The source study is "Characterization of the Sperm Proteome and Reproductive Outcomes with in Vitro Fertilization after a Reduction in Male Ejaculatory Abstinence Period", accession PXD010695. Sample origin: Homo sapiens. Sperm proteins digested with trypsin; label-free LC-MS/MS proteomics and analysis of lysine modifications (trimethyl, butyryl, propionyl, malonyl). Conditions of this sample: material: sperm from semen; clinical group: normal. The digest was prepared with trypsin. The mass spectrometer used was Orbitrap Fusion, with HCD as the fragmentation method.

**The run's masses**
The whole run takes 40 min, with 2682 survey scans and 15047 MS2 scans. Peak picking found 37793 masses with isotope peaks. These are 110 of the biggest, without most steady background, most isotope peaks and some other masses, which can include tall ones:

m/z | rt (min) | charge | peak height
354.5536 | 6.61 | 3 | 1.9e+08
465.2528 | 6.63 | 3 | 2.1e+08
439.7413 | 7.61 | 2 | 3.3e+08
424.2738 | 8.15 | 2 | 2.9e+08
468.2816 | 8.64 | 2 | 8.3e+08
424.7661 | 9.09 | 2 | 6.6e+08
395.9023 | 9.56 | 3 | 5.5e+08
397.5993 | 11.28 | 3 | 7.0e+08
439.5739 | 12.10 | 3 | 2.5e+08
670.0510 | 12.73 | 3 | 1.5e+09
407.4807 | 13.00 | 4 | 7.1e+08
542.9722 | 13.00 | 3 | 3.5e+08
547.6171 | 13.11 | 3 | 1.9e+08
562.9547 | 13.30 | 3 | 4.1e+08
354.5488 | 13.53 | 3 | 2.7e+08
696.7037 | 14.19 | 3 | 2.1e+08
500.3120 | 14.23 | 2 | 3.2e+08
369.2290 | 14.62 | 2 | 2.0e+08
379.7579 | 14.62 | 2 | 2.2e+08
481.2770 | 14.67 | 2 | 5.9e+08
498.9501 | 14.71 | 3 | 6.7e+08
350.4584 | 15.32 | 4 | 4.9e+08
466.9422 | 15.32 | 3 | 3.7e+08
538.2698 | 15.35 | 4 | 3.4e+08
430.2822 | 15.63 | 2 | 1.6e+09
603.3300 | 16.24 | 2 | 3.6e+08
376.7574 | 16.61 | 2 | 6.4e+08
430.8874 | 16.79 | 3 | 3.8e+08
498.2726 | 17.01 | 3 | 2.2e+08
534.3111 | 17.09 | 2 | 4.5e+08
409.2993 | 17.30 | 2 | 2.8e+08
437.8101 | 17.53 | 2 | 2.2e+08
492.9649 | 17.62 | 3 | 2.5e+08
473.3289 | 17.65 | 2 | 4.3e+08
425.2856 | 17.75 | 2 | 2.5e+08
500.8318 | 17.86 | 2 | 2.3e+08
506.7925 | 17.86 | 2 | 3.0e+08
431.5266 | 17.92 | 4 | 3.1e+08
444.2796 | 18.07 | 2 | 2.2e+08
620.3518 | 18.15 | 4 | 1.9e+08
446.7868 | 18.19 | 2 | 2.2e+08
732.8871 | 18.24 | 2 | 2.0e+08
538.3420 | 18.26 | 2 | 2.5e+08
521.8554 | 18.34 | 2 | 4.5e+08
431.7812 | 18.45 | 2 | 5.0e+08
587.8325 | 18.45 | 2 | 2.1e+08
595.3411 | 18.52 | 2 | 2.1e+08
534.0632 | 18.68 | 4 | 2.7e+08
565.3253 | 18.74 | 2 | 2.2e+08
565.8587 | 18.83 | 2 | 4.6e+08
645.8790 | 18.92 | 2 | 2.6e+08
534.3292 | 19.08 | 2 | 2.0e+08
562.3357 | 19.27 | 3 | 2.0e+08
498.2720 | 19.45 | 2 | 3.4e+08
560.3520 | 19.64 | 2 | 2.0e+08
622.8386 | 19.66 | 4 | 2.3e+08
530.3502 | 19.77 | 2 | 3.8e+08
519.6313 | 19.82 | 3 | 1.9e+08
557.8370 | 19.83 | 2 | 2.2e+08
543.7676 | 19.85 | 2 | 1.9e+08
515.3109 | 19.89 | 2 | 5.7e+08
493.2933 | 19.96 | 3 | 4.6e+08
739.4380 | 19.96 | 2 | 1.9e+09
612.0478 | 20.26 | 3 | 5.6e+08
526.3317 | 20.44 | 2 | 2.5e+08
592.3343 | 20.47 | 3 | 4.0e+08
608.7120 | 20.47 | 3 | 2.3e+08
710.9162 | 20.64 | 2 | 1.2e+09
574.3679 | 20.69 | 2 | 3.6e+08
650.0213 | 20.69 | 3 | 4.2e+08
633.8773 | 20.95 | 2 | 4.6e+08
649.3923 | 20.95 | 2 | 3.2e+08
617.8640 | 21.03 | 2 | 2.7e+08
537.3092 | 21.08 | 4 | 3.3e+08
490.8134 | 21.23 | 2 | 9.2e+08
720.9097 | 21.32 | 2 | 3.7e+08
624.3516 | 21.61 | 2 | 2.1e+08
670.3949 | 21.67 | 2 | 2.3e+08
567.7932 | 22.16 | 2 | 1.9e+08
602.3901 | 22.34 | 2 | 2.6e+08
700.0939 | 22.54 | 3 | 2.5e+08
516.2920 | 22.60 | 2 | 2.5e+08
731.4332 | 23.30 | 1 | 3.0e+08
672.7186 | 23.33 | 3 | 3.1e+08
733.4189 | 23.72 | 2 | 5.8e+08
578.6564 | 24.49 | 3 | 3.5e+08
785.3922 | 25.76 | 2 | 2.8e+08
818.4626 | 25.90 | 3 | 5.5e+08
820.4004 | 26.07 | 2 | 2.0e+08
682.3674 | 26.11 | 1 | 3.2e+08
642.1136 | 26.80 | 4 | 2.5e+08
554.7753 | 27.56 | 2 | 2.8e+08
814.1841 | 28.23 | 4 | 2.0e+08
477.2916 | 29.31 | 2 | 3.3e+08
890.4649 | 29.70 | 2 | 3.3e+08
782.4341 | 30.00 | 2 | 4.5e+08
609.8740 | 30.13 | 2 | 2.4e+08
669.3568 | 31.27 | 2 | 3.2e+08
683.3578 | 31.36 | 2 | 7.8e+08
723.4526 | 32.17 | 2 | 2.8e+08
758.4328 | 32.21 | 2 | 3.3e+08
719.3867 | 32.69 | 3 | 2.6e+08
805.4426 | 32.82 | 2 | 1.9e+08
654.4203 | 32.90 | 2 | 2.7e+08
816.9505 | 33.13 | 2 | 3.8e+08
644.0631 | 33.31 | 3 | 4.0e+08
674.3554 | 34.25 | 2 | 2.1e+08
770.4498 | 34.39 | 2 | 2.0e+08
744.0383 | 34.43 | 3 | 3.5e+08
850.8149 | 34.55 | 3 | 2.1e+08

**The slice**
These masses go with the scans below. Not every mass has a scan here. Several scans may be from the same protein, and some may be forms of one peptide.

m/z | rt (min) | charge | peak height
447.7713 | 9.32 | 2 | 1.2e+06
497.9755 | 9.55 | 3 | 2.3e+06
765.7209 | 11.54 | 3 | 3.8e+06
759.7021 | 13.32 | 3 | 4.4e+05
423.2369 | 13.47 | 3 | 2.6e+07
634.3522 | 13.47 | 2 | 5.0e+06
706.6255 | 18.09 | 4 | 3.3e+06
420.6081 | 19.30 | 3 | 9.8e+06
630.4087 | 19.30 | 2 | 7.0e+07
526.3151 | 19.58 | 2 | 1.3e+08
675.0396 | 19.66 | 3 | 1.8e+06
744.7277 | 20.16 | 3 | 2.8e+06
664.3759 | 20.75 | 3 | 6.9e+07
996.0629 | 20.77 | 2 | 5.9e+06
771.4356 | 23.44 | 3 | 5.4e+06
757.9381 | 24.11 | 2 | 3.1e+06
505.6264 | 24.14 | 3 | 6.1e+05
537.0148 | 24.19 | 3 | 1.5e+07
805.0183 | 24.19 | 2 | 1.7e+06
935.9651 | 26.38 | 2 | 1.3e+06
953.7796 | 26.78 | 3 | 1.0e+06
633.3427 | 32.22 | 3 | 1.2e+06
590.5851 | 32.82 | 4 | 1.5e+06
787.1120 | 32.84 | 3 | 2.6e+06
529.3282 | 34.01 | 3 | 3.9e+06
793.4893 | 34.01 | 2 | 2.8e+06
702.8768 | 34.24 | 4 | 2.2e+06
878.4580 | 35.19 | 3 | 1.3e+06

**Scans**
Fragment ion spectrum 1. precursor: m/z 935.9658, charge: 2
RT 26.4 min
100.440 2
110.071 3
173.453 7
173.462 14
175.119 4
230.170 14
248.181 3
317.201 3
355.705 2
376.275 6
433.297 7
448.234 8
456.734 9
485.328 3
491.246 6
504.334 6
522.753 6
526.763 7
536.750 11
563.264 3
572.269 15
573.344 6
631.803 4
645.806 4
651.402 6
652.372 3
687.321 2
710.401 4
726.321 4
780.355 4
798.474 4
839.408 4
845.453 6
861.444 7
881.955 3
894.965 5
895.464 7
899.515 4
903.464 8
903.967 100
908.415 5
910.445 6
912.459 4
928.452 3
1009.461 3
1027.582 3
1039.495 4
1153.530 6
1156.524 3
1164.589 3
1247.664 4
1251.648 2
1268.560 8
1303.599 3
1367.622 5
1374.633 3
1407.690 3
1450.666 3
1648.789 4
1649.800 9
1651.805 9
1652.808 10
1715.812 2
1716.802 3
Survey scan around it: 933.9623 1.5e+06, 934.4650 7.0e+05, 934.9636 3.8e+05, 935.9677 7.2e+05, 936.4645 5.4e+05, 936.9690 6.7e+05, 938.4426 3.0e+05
Call: [TMT6plex]-SM[Oxidation]C[Carbamidomethyl]GYQTFFAGK[TMT6plex], probability 90%
Ion assignments: 230.170 (tag ion) | 317.201 (b1) | 376.275 (y1) | 433.297 (y2) | 504.334 (y3) | 651.402 (y4) | 780.355 (b5-CH4SO) | 798.474 (y5) | 899.515 (y6) | 903.967 (precursor-CH4SO^2) | 908.415 (b6-CH4SO) | 1009.461 (b7-CH4SO) | 1027.582 (y7) | 1156.524 (b8-CH4SO) | 1247.664 (y9) | 1303.599 (b9-CH4SO) | 1374.633 (b10-CH4SO) | 1407.690 (y10)

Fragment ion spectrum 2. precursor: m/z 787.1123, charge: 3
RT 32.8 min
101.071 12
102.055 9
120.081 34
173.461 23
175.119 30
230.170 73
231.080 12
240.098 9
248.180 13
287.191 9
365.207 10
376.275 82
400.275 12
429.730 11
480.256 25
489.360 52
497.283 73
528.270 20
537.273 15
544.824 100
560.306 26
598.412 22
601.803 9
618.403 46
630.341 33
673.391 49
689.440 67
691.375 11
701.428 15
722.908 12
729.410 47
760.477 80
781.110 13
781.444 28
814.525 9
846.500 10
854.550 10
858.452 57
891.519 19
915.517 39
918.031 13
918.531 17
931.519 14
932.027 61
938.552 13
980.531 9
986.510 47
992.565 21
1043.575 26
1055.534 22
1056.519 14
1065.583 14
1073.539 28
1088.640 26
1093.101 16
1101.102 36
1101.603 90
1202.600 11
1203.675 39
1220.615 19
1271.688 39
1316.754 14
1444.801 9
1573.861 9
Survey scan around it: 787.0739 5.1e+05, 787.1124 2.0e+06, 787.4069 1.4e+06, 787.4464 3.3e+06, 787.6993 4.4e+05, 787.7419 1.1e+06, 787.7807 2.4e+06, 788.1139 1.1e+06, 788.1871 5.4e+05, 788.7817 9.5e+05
Call: [TMT6plex]-GLC[Carbamidomethyl]LLEQIDSFK[TMT6plex]PPQR, probability 99%
Ion assignments: 101.071 (imm(Q)) | 102.055 (imm(E)) | 120.081 (imm(F)) | 175.119 (y1) | 230.170 (tag ion) | 287.191 (b1) | 400.275 (b2) | 480.256 (y4-NH3) | 497.283 (y4) | 544.824 (y7^2) | 560.306 (b3) | 673.391 (b4) | 722.908 (y10^2) | 781.110 (precursor-H2O^3) | 781.444 (precursor-NH3^3) | 915.517 (b6) | 932.027 (b12^2) | 980.531 (y14^2) | 1043.575 (b7) | 1088.640 (y7) | 1093.101 (b15^2) | 1203.675 (y8) | 1271.688 (b9) | 1316.754 (y9) | 1444.801 (y10) | 1573.861 (y11)
Probable co-eluting peptide: [TMT6plex]-NATNVEQSFM[Oxidation]TMAAEIK[TMT6plex]/3 at m/z 787.07, with 376.275 (y1) | 489.360 (y2) | 618.403 (y3) | 630.341 (b4) | 689.440 (y4) | 729.410 (b5) | 760.477 (y5) | 858.452 (b6) | 891.519 (y6) | 986.510 (b7) | 992.565 (y7) | 1073.539 (b8) | 1220.615 (b9)

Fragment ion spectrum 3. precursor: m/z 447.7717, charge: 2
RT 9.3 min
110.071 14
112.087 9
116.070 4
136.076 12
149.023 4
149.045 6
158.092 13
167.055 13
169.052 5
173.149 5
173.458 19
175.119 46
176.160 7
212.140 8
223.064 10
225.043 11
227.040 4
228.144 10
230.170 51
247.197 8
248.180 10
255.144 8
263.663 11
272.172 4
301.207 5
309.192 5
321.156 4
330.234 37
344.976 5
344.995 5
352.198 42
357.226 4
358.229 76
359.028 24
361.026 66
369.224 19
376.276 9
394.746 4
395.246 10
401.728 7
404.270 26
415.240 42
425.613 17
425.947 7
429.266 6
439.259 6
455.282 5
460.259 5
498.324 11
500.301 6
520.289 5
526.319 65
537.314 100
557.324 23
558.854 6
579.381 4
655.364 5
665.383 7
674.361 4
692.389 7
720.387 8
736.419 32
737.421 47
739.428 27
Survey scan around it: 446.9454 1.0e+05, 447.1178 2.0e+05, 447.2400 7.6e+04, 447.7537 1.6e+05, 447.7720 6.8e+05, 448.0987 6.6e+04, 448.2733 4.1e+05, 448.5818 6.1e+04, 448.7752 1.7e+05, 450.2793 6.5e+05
Call: [TMT6plex]-PAGAPPR, probability 25%; else [TMT6plex]-PGAAPPR, probability 20%; else [TMT6plex]-APGAPPR, probability 10%
Different peptides fit this precursor.
Ion assignments for the first candidate: 112.087 (imm(R-NH3)) | 158.092 (y1-NH3) | 175.119 (y1) | 230.170 (tag ion) | 255.144 (y2-NH3) | 272.172 (y2) | 352.198 (y3-NH3) | 369.224 (y3) | 439.259 (precursor-NH3^2) | 455.282 (b3) | 498.324 (a4) | 526.319 (b4)

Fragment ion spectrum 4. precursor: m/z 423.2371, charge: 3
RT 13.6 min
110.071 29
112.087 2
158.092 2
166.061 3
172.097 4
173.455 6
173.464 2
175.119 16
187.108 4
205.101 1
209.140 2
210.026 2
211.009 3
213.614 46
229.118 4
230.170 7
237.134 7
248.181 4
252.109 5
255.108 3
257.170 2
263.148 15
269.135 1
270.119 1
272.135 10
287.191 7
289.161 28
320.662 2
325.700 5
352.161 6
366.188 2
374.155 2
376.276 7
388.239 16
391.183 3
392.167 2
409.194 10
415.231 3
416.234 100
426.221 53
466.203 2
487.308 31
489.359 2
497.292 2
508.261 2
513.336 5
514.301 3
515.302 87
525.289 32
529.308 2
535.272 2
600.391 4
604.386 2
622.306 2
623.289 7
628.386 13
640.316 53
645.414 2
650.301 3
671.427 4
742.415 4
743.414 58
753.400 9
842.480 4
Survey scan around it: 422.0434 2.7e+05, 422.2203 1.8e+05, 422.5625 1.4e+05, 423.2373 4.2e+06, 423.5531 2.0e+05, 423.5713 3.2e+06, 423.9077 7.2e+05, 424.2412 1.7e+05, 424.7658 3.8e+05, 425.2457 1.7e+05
Call: [TMT6plex]-GEVIDVHNR, probability 99%
Ion assignments: 110.071 (imm(H)) | 112.087 (imm(R-NH3)) | 158.092 (y1-NH3) | 175.119 (y1) | 205.101 (y3-NH3^2) | 209.140 (int. VH-CO) | 213.614 (y3^2) | 229.118 (int. EV) | 230.170 (tag ion) | 237.134 (int. VH) | 252.109 (int. HN) | 263.148 (y4^2) | 272.135 (y2-NH3) | 287.191 (b1) | 289.161 (y2) | 320.662 (y5^2) | 352.161 (int. DVH) | 388.239 (a2) | 409.194 (y3-NH3) | 416.234 (b2) | 426.221 (y3) | 466.203 (int. DVHN) | 487.308 (a3) | 497.292 (b3-H2O) | 508.261 (y4-NH3) | 515.302 (b3) | 525.289 (y4) | 600.391 (a4) | 622.306 (y5-H2O) | 623.289 (y5-NH3) | 628.386 (b4) | 640.316 (y5) | 743.414 (b5) | 753.400 (y6) | 842.480 (b6)

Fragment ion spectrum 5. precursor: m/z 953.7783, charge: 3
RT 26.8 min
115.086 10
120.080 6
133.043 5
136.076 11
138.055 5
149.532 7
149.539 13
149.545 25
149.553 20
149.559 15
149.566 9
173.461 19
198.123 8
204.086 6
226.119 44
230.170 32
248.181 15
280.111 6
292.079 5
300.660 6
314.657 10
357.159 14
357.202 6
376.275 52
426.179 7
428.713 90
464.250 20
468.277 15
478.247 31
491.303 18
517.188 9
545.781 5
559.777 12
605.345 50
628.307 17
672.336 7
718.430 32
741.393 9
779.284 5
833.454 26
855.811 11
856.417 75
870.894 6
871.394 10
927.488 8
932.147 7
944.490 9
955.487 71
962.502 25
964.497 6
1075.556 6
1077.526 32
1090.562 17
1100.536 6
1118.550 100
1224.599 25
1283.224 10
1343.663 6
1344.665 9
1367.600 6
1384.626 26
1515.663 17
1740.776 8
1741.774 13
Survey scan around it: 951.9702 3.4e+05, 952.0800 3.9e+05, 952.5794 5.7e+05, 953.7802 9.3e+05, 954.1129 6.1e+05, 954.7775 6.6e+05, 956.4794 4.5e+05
Call: [TMT6plex]-THC[Carbamidomethyl]IDVYPQMC[Carbamidomethyl]FDEDINDK[TMT6plex] selected as M+1, probability 99%
Ion assignments: 120.080 (imm(F)) | 133.043 (imm(C(cam))) | 136.076 (imm(Y)) | 198.123 (int. PQ-CO) | 226.119 (int. PQ) | 230.170 (tag ion) | 292.079 (int. MC[Carbamidomethyl]) | 314.657 (b3^2) | 357.159 (int. PQM) | 376.275 (y1) | 428.713 (b5^2) | 468.277 (b2) | 478.247 (b6^2) | 491.303 (y2) | 517.188 (int. PQMC[Carbamidomethyl]) | 559.777 (b7^2) | 605.345 (y3) | 628.307 (b3) | 672.336 (b9^2) | 718.430 (y4) | 741.393 (b4) | 779.284 (int. PQMC[Carbamidomethyl]FD) | 833.454 (y5) | 856.417 (b5) | 870.894 (y12^2) | 871.394 (y12^2 isotope) | 927.488 (a6) | 944.490 (y6-H2O) | 955.487 (b6) | 962.502 (y6) | 1077.526 (y7) | 1090.562 (a7) | 1100.536 (b7-H2O) | 1118.550 (b7) | 1224.599 (y8) | 1343.663 (b9) | 1344.665 (b9 isotope) | 1367.600 (y9-NH3) | 1384.626 (y9) | 1515.663 (y10) | 1740.776 (y12) | 1741.774 (y12 isotope)

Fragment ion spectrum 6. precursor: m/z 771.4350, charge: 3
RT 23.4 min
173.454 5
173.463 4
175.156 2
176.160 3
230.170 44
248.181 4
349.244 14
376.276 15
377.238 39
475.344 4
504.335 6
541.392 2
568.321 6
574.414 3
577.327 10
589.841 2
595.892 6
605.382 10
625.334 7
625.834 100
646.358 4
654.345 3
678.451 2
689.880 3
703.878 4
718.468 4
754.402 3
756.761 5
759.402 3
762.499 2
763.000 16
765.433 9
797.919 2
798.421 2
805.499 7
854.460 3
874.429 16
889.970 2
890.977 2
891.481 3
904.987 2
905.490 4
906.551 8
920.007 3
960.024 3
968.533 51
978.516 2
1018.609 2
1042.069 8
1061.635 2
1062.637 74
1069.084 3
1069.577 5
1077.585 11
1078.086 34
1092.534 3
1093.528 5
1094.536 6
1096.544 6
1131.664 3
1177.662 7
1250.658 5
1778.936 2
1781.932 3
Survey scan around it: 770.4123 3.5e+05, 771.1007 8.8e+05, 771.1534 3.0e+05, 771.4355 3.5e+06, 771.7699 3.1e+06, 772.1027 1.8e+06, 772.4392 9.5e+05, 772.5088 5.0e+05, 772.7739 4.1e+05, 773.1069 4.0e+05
Call: unidentified

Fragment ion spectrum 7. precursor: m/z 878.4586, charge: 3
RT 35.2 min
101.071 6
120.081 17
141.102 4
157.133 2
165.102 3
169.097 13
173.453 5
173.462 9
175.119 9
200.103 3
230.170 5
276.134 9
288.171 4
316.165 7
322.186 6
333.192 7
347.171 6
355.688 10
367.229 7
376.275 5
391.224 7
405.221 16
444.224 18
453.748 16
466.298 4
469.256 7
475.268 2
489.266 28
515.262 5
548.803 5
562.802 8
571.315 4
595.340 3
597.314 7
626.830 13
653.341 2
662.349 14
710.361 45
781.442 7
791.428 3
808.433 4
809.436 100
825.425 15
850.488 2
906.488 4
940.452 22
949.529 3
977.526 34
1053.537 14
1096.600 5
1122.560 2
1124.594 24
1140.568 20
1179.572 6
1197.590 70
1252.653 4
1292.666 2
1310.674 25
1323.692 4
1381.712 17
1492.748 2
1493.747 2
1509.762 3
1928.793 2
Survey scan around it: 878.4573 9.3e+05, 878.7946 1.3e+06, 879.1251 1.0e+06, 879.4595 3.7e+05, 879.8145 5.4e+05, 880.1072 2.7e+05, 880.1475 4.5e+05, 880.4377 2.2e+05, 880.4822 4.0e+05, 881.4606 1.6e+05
Call: [TMT6plex]-HVEDVPAFQALGSLN[Deamidated]DLQFFR, probability 99%
Ion assignments: 101.071 (imm(Q)) | 120.081 (imm(F)) | 141.102 (int. PA-CO) | 169.097 (int. PA) | 175.119 (y1) | 200.103 (int. QA) | 230.170 (tag ion) | 276.134 (int. FQ) | 316.165 (int. PAF) | 322.186 (y2) | 347.171 (int. AFQ) | 355.688 (b4^2) | 367.229 (b1) | 405.221 (b5^2) | 444.224 (int. PAFQ) | 453.748 (b6^2) | 466.298 (b2) | 469.256 (y3) | 489.266 (b7^2) | 515.262 (int. PAFQA) | 562.802 (b8^2) | 595.340 (b3) | 597.314 (y4) | 626.830 (b9^2) | 653.341 (b10-H2O^2) | 662.349 (b10^2) | 710.361 (b4) | 781.442 (a5) | 791.428 (b5-H2O) | 809.436 (b5) | 825.425 (y6) | 906.488 (b6) | 940.452 (y7) | 949.529 (a7) | 977.526 (b7) | 1053.537 (y8) | 1096.600 (a8) | 1122.560 (y9-H2O) | 1124.594 (b8) | 1140.568 (y9) | 1179.572 (y10-H2O) | 1197.590 (y10) | 1252.653 (b9) | 1292.666 (y11-H2O) | 1310.674 (y11) | 1323.692 (b10) | 1381.712 (y12) | 1492.748 (y13-NH3) | 1493.747 (y13-NH3 isotope) | 1509.762 (y13)

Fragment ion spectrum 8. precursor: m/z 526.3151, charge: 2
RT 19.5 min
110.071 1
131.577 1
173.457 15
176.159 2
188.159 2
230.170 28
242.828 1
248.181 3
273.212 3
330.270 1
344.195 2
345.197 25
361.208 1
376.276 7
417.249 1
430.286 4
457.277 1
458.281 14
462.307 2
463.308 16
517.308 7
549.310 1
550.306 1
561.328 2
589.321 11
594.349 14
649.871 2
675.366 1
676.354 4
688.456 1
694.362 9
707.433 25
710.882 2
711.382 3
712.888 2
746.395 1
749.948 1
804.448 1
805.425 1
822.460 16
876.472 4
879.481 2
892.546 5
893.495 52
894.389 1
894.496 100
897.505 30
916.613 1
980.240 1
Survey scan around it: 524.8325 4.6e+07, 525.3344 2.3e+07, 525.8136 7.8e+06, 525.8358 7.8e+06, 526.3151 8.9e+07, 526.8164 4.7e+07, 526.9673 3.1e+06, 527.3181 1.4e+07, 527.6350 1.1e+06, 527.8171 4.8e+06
Call: no confident match

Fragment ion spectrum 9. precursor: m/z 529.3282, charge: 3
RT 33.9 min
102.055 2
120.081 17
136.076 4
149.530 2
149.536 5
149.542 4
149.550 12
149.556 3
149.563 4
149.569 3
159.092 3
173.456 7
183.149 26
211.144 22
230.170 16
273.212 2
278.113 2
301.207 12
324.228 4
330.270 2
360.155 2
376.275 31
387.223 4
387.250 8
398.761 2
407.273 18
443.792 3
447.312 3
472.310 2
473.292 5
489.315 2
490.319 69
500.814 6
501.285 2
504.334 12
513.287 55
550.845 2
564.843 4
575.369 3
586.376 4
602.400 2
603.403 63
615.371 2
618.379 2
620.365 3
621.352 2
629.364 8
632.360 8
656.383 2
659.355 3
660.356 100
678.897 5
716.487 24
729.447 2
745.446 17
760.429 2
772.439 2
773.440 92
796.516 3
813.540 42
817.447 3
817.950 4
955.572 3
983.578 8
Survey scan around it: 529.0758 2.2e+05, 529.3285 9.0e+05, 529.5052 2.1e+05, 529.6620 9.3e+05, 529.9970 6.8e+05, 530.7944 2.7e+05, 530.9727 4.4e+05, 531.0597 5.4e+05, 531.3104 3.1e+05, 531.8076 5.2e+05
Call: [TMT6plex]-APDFLPLLNK[TMT6plex], probability 99%
Ion assignments: 120.081 (imm(F)) | 183.149 (int. LP-CO) | 211.144 (int. LP) | 230.170 (tag ion) | 273.212 (a1) | 301.207 (b1) | 324.228 (int. LPL) | 360.155 (int. PDF) | 376.275 (y1) | 398.761 (y5-NH3^2) | 407.273 (y5^2) | 472.310 (y2-H2O) | 473.292 (y2-NH3) | 490.319 (y2) | 513.287 (b3) | 586.376 (y3-NH3) | 603.403 (y3) | 632.360 (a4) | 660.356 (b4) | 716.487 (y4) | 745.446 (a5) | 773.440 (b5) | 796.516 (y5-NH3) | 813.540 (y5) | 983.578 (b7)

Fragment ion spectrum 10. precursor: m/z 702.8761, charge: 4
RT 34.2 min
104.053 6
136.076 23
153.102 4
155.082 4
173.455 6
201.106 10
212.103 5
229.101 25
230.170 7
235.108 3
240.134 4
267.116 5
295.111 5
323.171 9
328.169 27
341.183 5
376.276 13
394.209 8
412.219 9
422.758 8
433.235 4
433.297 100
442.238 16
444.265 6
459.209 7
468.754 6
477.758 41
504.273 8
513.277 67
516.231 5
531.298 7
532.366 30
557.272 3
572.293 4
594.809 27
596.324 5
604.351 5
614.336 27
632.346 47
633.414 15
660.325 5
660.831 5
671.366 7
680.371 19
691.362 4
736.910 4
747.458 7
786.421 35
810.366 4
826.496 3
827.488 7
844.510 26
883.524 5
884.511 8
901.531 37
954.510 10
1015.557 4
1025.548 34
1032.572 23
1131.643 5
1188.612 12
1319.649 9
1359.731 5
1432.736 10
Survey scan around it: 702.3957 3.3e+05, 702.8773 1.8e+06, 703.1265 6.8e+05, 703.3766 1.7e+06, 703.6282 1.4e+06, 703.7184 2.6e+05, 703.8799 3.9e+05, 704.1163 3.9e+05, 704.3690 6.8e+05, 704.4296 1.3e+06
Call: unassigned

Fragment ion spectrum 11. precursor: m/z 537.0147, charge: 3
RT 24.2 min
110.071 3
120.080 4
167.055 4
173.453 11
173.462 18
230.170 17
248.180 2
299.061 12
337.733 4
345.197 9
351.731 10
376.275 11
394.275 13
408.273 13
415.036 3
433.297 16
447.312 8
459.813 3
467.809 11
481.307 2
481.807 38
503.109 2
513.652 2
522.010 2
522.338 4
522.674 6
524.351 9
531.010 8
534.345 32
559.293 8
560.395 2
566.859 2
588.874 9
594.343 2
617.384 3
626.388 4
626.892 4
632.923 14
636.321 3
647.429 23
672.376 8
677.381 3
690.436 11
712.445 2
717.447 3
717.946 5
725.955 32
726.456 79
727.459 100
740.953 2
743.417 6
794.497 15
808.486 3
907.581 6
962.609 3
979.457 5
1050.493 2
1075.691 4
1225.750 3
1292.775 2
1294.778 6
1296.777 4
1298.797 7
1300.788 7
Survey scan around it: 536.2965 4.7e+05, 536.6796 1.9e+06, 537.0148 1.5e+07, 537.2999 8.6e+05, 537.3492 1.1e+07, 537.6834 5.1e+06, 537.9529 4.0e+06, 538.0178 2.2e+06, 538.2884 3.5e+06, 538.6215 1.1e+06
Call: [TMT6plex]-DK[TMT6plex]LFLTGK[TMT6plex], probability 99%
Ion assignments: 120.080 (imm(F)) | 230.170 (tag ion) | 345.197 (b1) | 351.731 (b2^2) | 376.275 (y1) | 408.273 (b3^2) | 433.297 (y2) | 481.807 (b4^2) | 531.010 (precursor-H2O^3) | 534.345 (y3) | 588.874 (b6^2) | 617.384 (b7^2) | 632.923 (y7^2) | 647.429 (y4) | 794.497 (y5) | 907.581 (y6) | 962.609 (b4) | 1075.691 (b5)

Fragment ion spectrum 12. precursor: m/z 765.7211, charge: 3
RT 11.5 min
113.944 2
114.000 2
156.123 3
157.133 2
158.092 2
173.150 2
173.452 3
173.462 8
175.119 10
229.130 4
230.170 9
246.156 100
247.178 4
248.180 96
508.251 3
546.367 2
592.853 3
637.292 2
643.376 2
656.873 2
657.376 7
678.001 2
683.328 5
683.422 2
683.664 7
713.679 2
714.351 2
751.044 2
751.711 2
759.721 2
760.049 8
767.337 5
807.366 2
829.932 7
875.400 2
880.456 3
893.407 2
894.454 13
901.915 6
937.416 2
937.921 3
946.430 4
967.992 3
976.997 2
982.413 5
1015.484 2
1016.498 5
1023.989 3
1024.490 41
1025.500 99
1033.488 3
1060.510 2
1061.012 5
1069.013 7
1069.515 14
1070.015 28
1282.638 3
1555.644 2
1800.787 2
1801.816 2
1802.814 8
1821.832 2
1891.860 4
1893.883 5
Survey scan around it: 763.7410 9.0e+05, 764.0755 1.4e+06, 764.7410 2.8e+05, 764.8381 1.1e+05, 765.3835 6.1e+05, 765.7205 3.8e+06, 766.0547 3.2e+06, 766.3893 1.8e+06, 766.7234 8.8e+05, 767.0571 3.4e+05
Call: no peptide assigned

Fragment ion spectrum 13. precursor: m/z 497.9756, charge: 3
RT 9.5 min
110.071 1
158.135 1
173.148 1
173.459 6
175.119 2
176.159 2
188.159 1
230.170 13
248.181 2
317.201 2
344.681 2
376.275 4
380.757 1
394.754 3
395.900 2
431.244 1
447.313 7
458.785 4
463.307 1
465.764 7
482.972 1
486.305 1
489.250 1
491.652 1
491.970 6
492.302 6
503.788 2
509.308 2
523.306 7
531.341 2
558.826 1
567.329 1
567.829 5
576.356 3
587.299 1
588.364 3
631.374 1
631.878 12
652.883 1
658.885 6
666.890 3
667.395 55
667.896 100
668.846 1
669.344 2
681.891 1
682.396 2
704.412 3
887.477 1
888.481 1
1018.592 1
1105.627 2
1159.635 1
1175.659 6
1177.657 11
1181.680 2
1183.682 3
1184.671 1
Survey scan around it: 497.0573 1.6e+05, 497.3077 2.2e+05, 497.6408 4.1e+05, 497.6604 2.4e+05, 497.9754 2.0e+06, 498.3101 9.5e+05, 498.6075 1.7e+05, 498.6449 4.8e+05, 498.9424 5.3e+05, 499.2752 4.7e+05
Call: [TMT6plex]-SNK[TMT6plex]QEAK[TMT6plex], probability 99%
Ion assignments: 230.170 (tag ion) | 317.201 (b1) | 376.275 (y1) | 394.754 (b3^2) | 431.244 (b2) | 447.313 (y2) | 458.785 (b4^2) | 491.970 (precursor-H2O^3) | 492.302 (precursor-NH3^3) | 523.306 (b5^2) | 531.341 (y5^2) | 558.826 (b6^2) | 576.356 (y3) | 588.364 (y6^2) | 704.412 (y4)

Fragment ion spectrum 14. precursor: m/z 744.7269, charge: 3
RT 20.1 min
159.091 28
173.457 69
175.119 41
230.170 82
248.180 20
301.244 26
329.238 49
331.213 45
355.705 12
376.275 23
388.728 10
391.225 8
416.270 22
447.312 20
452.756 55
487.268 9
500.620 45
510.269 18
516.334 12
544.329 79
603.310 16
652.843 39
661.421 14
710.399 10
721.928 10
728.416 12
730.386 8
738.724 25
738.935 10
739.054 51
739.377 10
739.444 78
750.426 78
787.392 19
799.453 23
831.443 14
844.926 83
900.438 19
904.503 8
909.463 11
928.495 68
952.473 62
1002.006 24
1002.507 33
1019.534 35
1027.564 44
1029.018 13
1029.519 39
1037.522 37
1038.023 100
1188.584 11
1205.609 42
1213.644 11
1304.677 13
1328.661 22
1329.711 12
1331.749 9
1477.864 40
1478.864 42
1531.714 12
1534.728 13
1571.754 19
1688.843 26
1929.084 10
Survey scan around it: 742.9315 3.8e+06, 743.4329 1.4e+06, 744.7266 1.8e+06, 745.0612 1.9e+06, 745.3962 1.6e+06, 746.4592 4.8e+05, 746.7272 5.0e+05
Call: [TMT6plex]-VSQPSAEVWNEN[Deamidated]K[TMT6plex]ER, probability 90%; else [TMT6plex]-VSQPSAEVWN[Deamidated]ENK[TMT6plex]ER, probability 10%
Localization is not certain.
Ion assignments for the first candidate: 159.091 (imm(W)) | 175.119 (y1) | 230.170 (tag ion) | 301.244 (a1) | 329.238 (b1) | 331.213 (y3^2) | 388.728 (y4^2) | 416.270 (b2) | 510.269 (y6^2) | 516.334 (a3) | 544.329 (b3) | 603.310 (y7^2) | 652.843 (y8^2) | 661.421 (y3) | 710.399 (b5-H2O) | 728.416 (b5) | 738.724 (precursor-H2O^3) | 739.054 (precursor-NH3^3) | 787.392 (y11-H2O^2) | 799.453 (b6) | 844.926 (y12^2) | 900.438 (y13-NH3^2) | 928.495 (b7) | 952.473 (y14^2) | 1002.507 (y6-NH3) | 1019.534 (y6) | 1027.564 (b8) | 1188.584 (y7-NH3) | 1205.609 (y7) | 1213.644 (b9) | 1304.677 (y8) | 1571.754 (b12) | 1688.843 (y12)

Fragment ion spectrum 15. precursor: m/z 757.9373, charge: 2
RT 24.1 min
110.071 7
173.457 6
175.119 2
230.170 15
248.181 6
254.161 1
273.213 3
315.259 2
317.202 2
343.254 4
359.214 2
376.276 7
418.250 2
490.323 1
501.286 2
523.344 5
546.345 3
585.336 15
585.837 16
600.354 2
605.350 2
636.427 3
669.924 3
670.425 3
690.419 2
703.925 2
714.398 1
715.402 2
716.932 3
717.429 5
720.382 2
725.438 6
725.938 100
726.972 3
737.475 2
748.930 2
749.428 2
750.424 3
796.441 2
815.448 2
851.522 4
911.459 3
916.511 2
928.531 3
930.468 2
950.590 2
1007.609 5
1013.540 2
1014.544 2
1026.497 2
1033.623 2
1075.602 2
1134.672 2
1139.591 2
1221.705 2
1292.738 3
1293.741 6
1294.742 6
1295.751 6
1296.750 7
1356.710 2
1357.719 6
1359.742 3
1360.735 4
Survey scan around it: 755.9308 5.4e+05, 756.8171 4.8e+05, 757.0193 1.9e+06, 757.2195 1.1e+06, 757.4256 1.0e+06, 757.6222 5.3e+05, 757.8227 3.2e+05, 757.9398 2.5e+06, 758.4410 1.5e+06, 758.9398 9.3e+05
Call: [TMT6plex]-STM[Oxidation]VNTLFK[TMT6plex], probability 90%
Ion assignments: 230.170 (tag ion) | 317.202 (b1) | 376.276 (y1) | 418.250 (b2) | 501.286 (b3-CH4SO) | 523.344 (y2) | 600.354 (b4-CH4SO) | 636.427 (y3) | 714.398 (b5-CH4SO) | 725.938 (precursor-CH4SO^2) | 737.475 (y4) | 748.930 (precursor-H2O^2) | 749.428 (precursor-NH3^2) | 815.448 (b6-CH4SO) | 851.522 (y5) | 928.531 (b7-CH4SO) | 950.590 (y6) | 1033.623 (y7-CH4SO) | 1075.602 (b8-CH4SO) | 1134.672 (y8-CH4SO) | 1139.591 (b8)

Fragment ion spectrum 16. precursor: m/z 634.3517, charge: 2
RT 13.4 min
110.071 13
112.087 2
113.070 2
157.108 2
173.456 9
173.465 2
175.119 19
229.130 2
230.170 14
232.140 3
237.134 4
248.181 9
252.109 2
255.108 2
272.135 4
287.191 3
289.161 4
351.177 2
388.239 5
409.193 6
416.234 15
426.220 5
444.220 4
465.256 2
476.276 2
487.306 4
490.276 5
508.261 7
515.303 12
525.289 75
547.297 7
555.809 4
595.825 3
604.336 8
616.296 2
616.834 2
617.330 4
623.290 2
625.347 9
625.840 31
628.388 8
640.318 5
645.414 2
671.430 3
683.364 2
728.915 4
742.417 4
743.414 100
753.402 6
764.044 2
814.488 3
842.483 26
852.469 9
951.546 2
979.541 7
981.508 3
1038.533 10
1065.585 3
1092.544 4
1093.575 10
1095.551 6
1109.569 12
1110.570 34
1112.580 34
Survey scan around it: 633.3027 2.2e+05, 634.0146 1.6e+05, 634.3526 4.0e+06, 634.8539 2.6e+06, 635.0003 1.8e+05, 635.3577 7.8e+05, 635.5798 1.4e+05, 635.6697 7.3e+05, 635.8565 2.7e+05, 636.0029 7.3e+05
The same neutral mass as scan 4, at another charge and at about the same time. Recurring here: scan 4's b5, b6, y1, y2, y3, y4, y5 and y6.
Call: [TMT6plex]-GEVIDVHNR, probability 99%
Ion assignments: 110.071 (imm(H)) | 112.087 (imm(R-NH3)) | 157.108 (y1-H2O) | 175.119 (y1) | 230.170 (tag ion) | 237.134 (int. VH) | 252.109 (int. HN) | 272.135 (y2-NH3) | 287.191 (b1) | 289.161 (y2) | 351.177 (int. VHN) | 388.239 (a2) | 409.193 (y3-NH3) | 416.234 (b2) | 426.220 (y3) | 487.306 (a3) | 490.276 (b7^2) | 508.261 (y4-NH3) | 515.303 (b3) | 525.289 (y4) | 547.297 (b8^2) | 623.290 (y5-NH3) | 625.347 (precursor-H2O^2) | 625.840 (precursor-NH3^2) | 628.388 (b4) | 640.318 (y5) | 743.414 (b5) | 753.402 (y6) | 814.488 (a6) | 842.483 (b6) | 852.469 (y7) | 951.546 (a7) | 979.541 (b7) | 981.508 (y8) | 1065.585 (a8) | 1093.575 (b8)

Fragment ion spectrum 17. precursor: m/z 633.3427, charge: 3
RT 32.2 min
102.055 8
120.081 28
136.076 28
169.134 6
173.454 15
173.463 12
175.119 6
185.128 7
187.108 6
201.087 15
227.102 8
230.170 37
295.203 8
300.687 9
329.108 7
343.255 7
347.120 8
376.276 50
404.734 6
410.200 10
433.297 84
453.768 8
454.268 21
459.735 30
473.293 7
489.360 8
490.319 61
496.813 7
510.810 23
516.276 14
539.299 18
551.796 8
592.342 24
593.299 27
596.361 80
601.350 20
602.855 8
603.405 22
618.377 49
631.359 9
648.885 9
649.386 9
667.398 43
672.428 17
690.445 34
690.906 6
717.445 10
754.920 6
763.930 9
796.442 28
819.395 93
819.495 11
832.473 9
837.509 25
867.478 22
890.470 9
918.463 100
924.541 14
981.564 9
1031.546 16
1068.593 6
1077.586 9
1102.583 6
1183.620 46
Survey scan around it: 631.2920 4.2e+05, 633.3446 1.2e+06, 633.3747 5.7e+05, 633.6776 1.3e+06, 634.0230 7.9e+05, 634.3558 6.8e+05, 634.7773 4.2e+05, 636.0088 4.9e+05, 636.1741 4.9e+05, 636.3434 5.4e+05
Call: [TMT6plex]-MMTPEVLAEAYGK[TMT6plex], probability 99%
Ion assignments: 102.055 (imm(E)) | 136.076 (imm(Y)) | 185.128 (int. LA) | 201.087 (int. AE) | 227.102 (int. PE) | 230.170 (tag ion) | 376.276 (y1) | 433.297 (y2) | 593.299 (b3) | 596.361 (y3) | 649.386 (y4-H2O) | 667.398 (y4) | 796.442 (y5) | 819.395 (b5) | 867.478 (y6) | 890.470 (a6) | 918.463 (b6) | 1031.546 (b7) | 1102.583 (b8)

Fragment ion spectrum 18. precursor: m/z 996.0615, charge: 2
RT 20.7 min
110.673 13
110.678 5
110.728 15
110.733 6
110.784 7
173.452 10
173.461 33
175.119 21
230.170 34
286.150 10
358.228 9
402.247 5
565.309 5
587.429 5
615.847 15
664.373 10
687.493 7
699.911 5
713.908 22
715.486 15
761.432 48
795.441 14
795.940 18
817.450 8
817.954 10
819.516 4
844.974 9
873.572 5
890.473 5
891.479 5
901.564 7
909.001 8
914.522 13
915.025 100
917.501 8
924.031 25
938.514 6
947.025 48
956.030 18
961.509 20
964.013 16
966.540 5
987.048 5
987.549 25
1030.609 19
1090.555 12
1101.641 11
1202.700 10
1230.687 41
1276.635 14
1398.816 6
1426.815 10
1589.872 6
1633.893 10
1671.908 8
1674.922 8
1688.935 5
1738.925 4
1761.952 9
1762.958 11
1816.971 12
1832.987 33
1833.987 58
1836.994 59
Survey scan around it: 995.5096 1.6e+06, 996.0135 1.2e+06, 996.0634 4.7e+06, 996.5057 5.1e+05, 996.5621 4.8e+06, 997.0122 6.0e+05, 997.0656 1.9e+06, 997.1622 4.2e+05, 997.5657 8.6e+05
Call: [TMT6plex]-QK[TMT6plex]WEAEPVYVQR, probability 99%
Ion assignments: 175.119 (y1) | 230.170 (tag ion) | 286.150 (y2-NH3) | 358.228 (b1) | 402.247 (y3) | 565.309 (y4) | 615.847 (b6^2) | 664.373 (y5) | 687.493 (a2) | 713.908 (b8^2) | 715.486 (b2) | 761.432 (y6) | 795.441 (b9^2) | 795.940 (b9^2 isotope) | 817.450 (y11^2) | 817.954 (y11^2 isotope) | 844.974 (b10^2) | 873.572 (a3) | 890.473 (y7) | 891.479 (y7 isotope) | 901.564 (b3) | 909.001 (b11^2) | 961.509 (y8) | 987.048 (precursor-H2O^2) | 987.549 (precursor-NH3^2) | 1030.609 (b4) | 1090.555 (y9) | 1101.641 (b5) | 1202.700 (a6) | 1230.687 (b6) | 1276.635 (y10) | 1398.816 (a8) | 1426.815 (b8) | 1589.872 (b9) | 1633.893 (y11) | 1671.908 (b10-NH3) | 1688.935 (b10)

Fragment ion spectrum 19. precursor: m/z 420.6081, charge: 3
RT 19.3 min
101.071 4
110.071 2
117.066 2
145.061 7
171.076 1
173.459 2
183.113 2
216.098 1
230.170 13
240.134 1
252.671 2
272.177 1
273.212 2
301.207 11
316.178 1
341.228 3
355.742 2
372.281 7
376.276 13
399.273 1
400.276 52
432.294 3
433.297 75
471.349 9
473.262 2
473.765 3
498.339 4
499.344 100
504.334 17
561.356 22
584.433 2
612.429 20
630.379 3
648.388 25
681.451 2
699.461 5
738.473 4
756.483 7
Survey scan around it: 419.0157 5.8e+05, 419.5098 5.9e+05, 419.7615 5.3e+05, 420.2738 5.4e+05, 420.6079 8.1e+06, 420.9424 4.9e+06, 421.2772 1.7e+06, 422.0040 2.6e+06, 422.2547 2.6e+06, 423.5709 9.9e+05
Call: [TMT6plex]-AVVISGAGK[TMT6plex], probability 99%
Ion assignments: 117.066 (int. SG-CO) | 145.061 (int. SG) | 216.098 (int. SGA) | 230.170 (tag ion) | 252.671 (y3^2) | 273.212 (a1) | 301.207 (b1) | 372.281 (a2) | 376.276 (y1) | 400.276 (b2) | 433.297 (y2) | 471.349 (a3) | 499.344 (b3) | 504.334 (y3) | 561.356 (y4) | 584.433 (a4) | 612.429 (b4) | 630.379 (y5-H2O) | 648.388 (y5) | 681.451 (b5-H2O) | 699.461 (b5) | 738.473 (b6-H2O) | 756.483 (b6)

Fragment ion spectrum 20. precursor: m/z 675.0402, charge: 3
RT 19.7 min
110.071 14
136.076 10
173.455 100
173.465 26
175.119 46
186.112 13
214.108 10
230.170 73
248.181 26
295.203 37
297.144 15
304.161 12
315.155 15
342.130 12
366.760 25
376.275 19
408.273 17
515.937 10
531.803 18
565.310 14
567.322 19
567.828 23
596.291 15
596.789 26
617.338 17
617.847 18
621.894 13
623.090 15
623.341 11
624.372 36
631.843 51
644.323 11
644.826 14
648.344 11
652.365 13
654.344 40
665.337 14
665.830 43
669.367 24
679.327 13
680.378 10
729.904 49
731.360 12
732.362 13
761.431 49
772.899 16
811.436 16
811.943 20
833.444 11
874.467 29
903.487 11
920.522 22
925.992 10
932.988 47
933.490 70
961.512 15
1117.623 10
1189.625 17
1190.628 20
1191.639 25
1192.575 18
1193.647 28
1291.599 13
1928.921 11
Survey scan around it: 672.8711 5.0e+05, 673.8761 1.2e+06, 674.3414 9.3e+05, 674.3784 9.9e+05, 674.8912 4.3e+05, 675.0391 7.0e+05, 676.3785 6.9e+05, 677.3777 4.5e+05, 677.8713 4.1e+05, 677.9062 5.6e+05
Relative to scan 18, this peptide measures about 31.99 Da heavier. Recurring here: scan 18's y1, y4, y6 and y8. Moved by the same mass, divided by the ion's charge: scan 18's b6^2 to 631.843, b8^2 to 729.904, b9^2 to 811.436, y11^2 to 833.444.
Call: [TMT6plex]-QK[TMT6plex]W[Dioxidation]EAEPVYVQR, probability 90%
Ion assignments: 136.076 (imm(Y)) | 175.119 (y1) | 230.170 (tag ion) | 531.803 (b4^2) | 565.310 (y4) | 567.322 (b5^2) | 567.828 (b5^2 isotope) | 631.843 (b6^2) | 669.367 (precursor-NH3^3) | 729.904 (b8^2) | 761.431 (y6) | 811.436 (b9^2) | 811.943 (b9^2 isotope) | 833.444 (y11^2) | 961.512 (y8) | 1291.599 (y10-NH3)

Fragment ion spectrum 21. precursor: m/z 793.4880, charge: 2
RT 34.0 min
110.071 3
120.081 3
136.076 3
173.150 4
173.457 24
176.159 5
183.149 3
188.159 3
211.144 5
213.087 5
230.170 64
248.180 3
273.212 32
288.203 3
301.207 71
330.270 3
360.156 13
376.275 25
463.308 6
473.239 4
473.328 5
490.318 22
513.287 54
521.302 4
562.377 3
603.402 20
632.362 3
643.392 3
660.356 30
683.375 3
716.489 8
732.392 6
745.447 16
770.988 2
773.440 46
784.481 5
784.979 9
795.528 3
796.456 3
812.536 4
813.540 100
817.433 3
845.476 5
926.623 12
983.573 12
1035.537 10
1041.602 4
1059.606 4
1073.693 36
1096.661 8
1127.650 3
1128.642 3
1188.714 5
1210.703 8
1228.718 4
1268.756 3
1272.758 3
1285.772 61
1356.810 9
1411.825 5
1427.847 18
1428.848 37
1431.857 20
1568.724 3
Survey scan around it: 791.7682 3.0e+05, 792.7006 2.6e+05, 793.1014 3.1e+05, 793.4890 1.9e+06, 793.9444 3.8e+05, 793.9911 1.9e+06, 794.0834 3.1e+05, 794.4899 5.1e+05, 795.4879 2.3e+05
The same neutral mass as scan 9, in a different charge state and at about the same time. Recurring here: scan 9's b4, b5, b7, y1, y2, y3, y4 and y5.
Call: [TMT6plex]-APDFLPLLNK[TMT6plex], probability 99%
Ion assignments: 120.081 (imm(F)) | 183.149 (int. LP-CO) | 211.144 (int. LP) | 213.087 (int. PD) | 230.170 (tag ion) | 273.212 (a1) | 301.207 (b1) | 360.156 (int. PDF) | 376.275 (y1) | 473.239 (int. PDFL) | 490.318 (y2) | 513.287 (b3) | 603.402 (y3) | 632.362 (a4) | 643.392 (y9^2) | 660.356 (b4) | 683.375 (int. PDFLPL) | 716.489 (y4) | 745.447 (a5) | 773.440 (b5) | 784.481 (precursor-H2O^2) | 784.979 (precursor-NH3^2) | 813.540 (y5) | 926.623 (y6) | 983.573 (b7) | 1073.693 (y7) | 1096.661 (b8) | 1188.714 (y8) | 1210.703 (b9) | 1268.756 (y9-NH3) | 1285.772 (y9)
Probable co-eluting peptide: [TMT6plex]-IC[Carbamidomethyl]TQLLTLVAPEC[Carbamidomethyl]SVSK[TMT6plex]/3 at m/z 793.11, with 463.308 (y2) | 562.377 (y3) | 732.392 (b4) | 845.476 (b5) | 1035.537 (y7) | 1059.606 (b7)

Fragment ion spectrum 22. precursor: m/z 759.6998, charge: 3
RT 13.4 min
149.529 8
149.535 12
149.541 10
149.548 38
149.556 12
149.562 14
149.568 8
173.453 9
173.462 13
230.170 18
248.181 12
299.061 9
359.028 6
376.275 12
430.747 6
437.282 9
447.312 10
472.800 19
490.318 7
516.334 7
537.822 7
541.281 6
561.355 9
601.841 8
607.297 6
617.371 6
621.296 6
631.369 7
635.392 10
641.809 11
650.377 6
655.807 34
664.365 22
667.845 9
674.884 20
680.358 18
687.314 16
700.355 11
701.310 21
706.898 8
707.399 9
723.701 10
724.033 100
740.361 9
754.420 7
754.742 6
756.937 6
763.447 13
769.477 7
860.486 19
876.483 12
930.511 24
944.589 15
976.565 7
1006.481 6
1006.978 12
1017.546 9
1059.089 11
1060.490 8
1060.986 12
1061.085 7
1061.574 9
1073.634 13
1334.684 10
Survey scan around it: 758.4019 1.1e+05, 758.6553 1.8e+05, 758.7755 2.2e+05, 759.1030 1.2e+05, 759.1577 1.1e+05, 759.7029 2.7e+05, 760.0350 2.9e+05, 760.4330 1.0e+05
Call: [TMT6plex]-K[TMT6plex]SC[Carbamidomethyl]C[Carbamidomethyl]SC[Carbamidomethyl]C[Carbamidomethyl]PVGC[Carbamidomethyl]SK[TMT6plex], probability 90%
Ion assignments: 230.170 (tag ion) | 376.275 (y1) | 541.281 (b5^2) | 621.296 (b6^2) | 680.358 (y4) | 701.310 (b7^2) | 876.483 (y6)

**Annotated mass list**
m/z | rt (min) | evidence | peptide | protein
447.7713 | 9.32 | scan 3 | [TMT6plex]-PAGAPPR (only a guess) | -
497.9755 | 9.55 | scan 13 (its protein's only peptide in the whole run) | [TMT6plex]-SNK[TMT6plex]QEAK[TMT6plex] | BCAS1 (rests on one peptide)
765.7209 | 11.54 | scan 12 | unlabelled | -
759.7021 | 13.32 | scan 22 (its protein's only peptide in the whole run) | [TMT6plex]-K[TMT6plex]SC[Carbamidomethyl]C[Carbamidomethyl]SC[Carbamidomethyl]C[Carbamidomethyl]PVGC[Carbamidomethyl]SK[TMT6plex] | MT1F (rests on one peptide)
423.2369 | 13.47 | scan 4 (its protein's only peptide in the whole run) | [TMT6plex]-GEVIDVHNR | GARIN3 (or a close relative) (rests on one peptide)
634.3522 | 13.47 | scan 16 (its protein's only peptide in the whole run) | [TMT6plex]-GEVIDVHNR | GARIN3 (or a close relative) (rests on one peptide)
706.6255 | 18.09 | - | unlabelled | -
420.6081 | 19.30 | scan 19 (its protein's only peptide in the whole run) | [TMT6plex]-AVVISGAGK[TMT6plex] | ECH1 (rests on one peptide)
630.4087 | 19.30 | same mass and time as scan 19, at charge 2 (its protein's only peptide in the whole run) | [TMT6plex]-AVVISGAGK[TMT6plex] | ECH1 (rests on one peptide)
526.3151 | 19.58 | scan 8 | unlabelled | -
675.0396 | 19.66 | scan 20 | [TMT6plex]-QK[TMT6plex]W[Dioxidation]EAEPVYVQR | AZGP1
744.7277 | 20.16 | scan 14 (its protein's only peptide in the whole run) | [TMT6plex]-VSQPSAEVWNEN[Deamidated]K[TMT6plex]ER (site uncertain) | GARIN3 (rests on one peptide)
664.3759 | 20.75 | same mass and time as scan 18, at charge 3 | [TMT6plex]-QK[TMT6plex]WEAEPVYVQR | AZGP1
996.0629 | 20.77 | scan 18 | [TMT6plex]-QK[TMT6plex]WEAEPVYVQR | AZGP1
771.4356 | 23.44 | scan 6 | unlabelled | -
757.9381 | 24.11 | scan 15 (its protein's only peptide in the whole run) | [TMT6plex]-STM[Oxidation]VNTLFK[TMT6plex] | SEPTIN12 (rests on one peptide)
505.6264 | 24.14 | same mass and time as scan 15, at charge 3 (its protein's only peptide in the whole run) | [TMT6plex]-STM[Oxidation]VNTLFK[TMT6plex] | SEPTIN12 (rests on one peptide)
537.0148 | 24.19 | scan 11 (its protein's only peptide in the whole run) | [TMT6plex]-DK[TMT6plex]LFLTGK[TMT6plex] | GLB1L (rests on one peptide)
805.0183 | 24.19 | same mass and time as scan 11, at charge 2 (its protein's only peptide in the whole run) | [TMT6plex]-DK[TMT6plex]LFLTGK[TMT6plex] | GLB1L (rests on one peptide)
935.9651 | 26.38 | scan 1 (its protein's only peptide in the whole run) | [TMT6plex]-SM[Oxidation]C[Carbamidomethyl]GYQTFFAGK[TMT6plex] | GNS (rests on one peptide)
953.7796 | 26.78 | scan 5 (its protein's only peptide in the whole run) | [TMT6plex]-THC[Carbamidomethyl]IDVYPQMC[Carbamidomethyl]FDEDINDK[TMT6plex] selected as M+1 | SEPTIN12 (rests on one peptide)
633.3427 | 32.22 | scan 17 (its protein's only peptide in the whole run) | [TMT6plex]-MMTPEVLAEAYGK[TMT6plex] | NT5DC1 (rests on one peptide)
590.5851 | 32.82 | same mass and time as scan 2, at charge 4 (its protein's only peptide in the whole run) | [TMT6plex]-GLC[Carbamidomethyl]LLEQIDSFK[TMT6plex]PPQR | HBS1L (rests on one peptide)
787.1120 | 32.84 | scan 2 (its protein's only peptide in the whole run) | [TMT6plex]-GLC[Carbamidomethyl]LLEQIDSFK[TMT6plex]PPQR | HBS1L (rests on one peptide)
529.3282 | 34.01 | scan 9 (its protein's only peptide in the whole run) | [TMT6plex]-APDFLPLLNK[TMT6plex] | RP2 (rests on one peptide)
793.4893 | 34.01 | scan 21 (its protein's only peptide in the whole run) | [TMT6plex]-APDFLPLLNK[TMT6plex] | RP2 (rests on one peptide)
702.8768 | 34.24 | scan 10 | unlabelled | -
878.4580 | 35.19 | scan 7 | [TMT6plex]-HVEDVPAFQALGSLN[Deamidated]DLQFFR | AZGP1

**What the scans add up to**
- Scans 4, 14 and 16: 2 peptides of Golgi-associated RAB2 interactor protein 3 (GARIN3, Q8TC56). These scans cover residues 58-66 and 417-431 of its 605 residues. 1 of the peptides could also come from a close relative.
- Scans 5 and 15: 2 peptides of Septin-12 (SEPTIN12, Q8IYM1). These scans cover residues 63-71 and 217-235 of its 358 residues.
- Scans 7, 18 and 20: 2 peptides of Zinc-alpha-2-glycoprotein (AZGP1, P25311). These scans cover residues 40-60 and 166-177 of its 298 residues.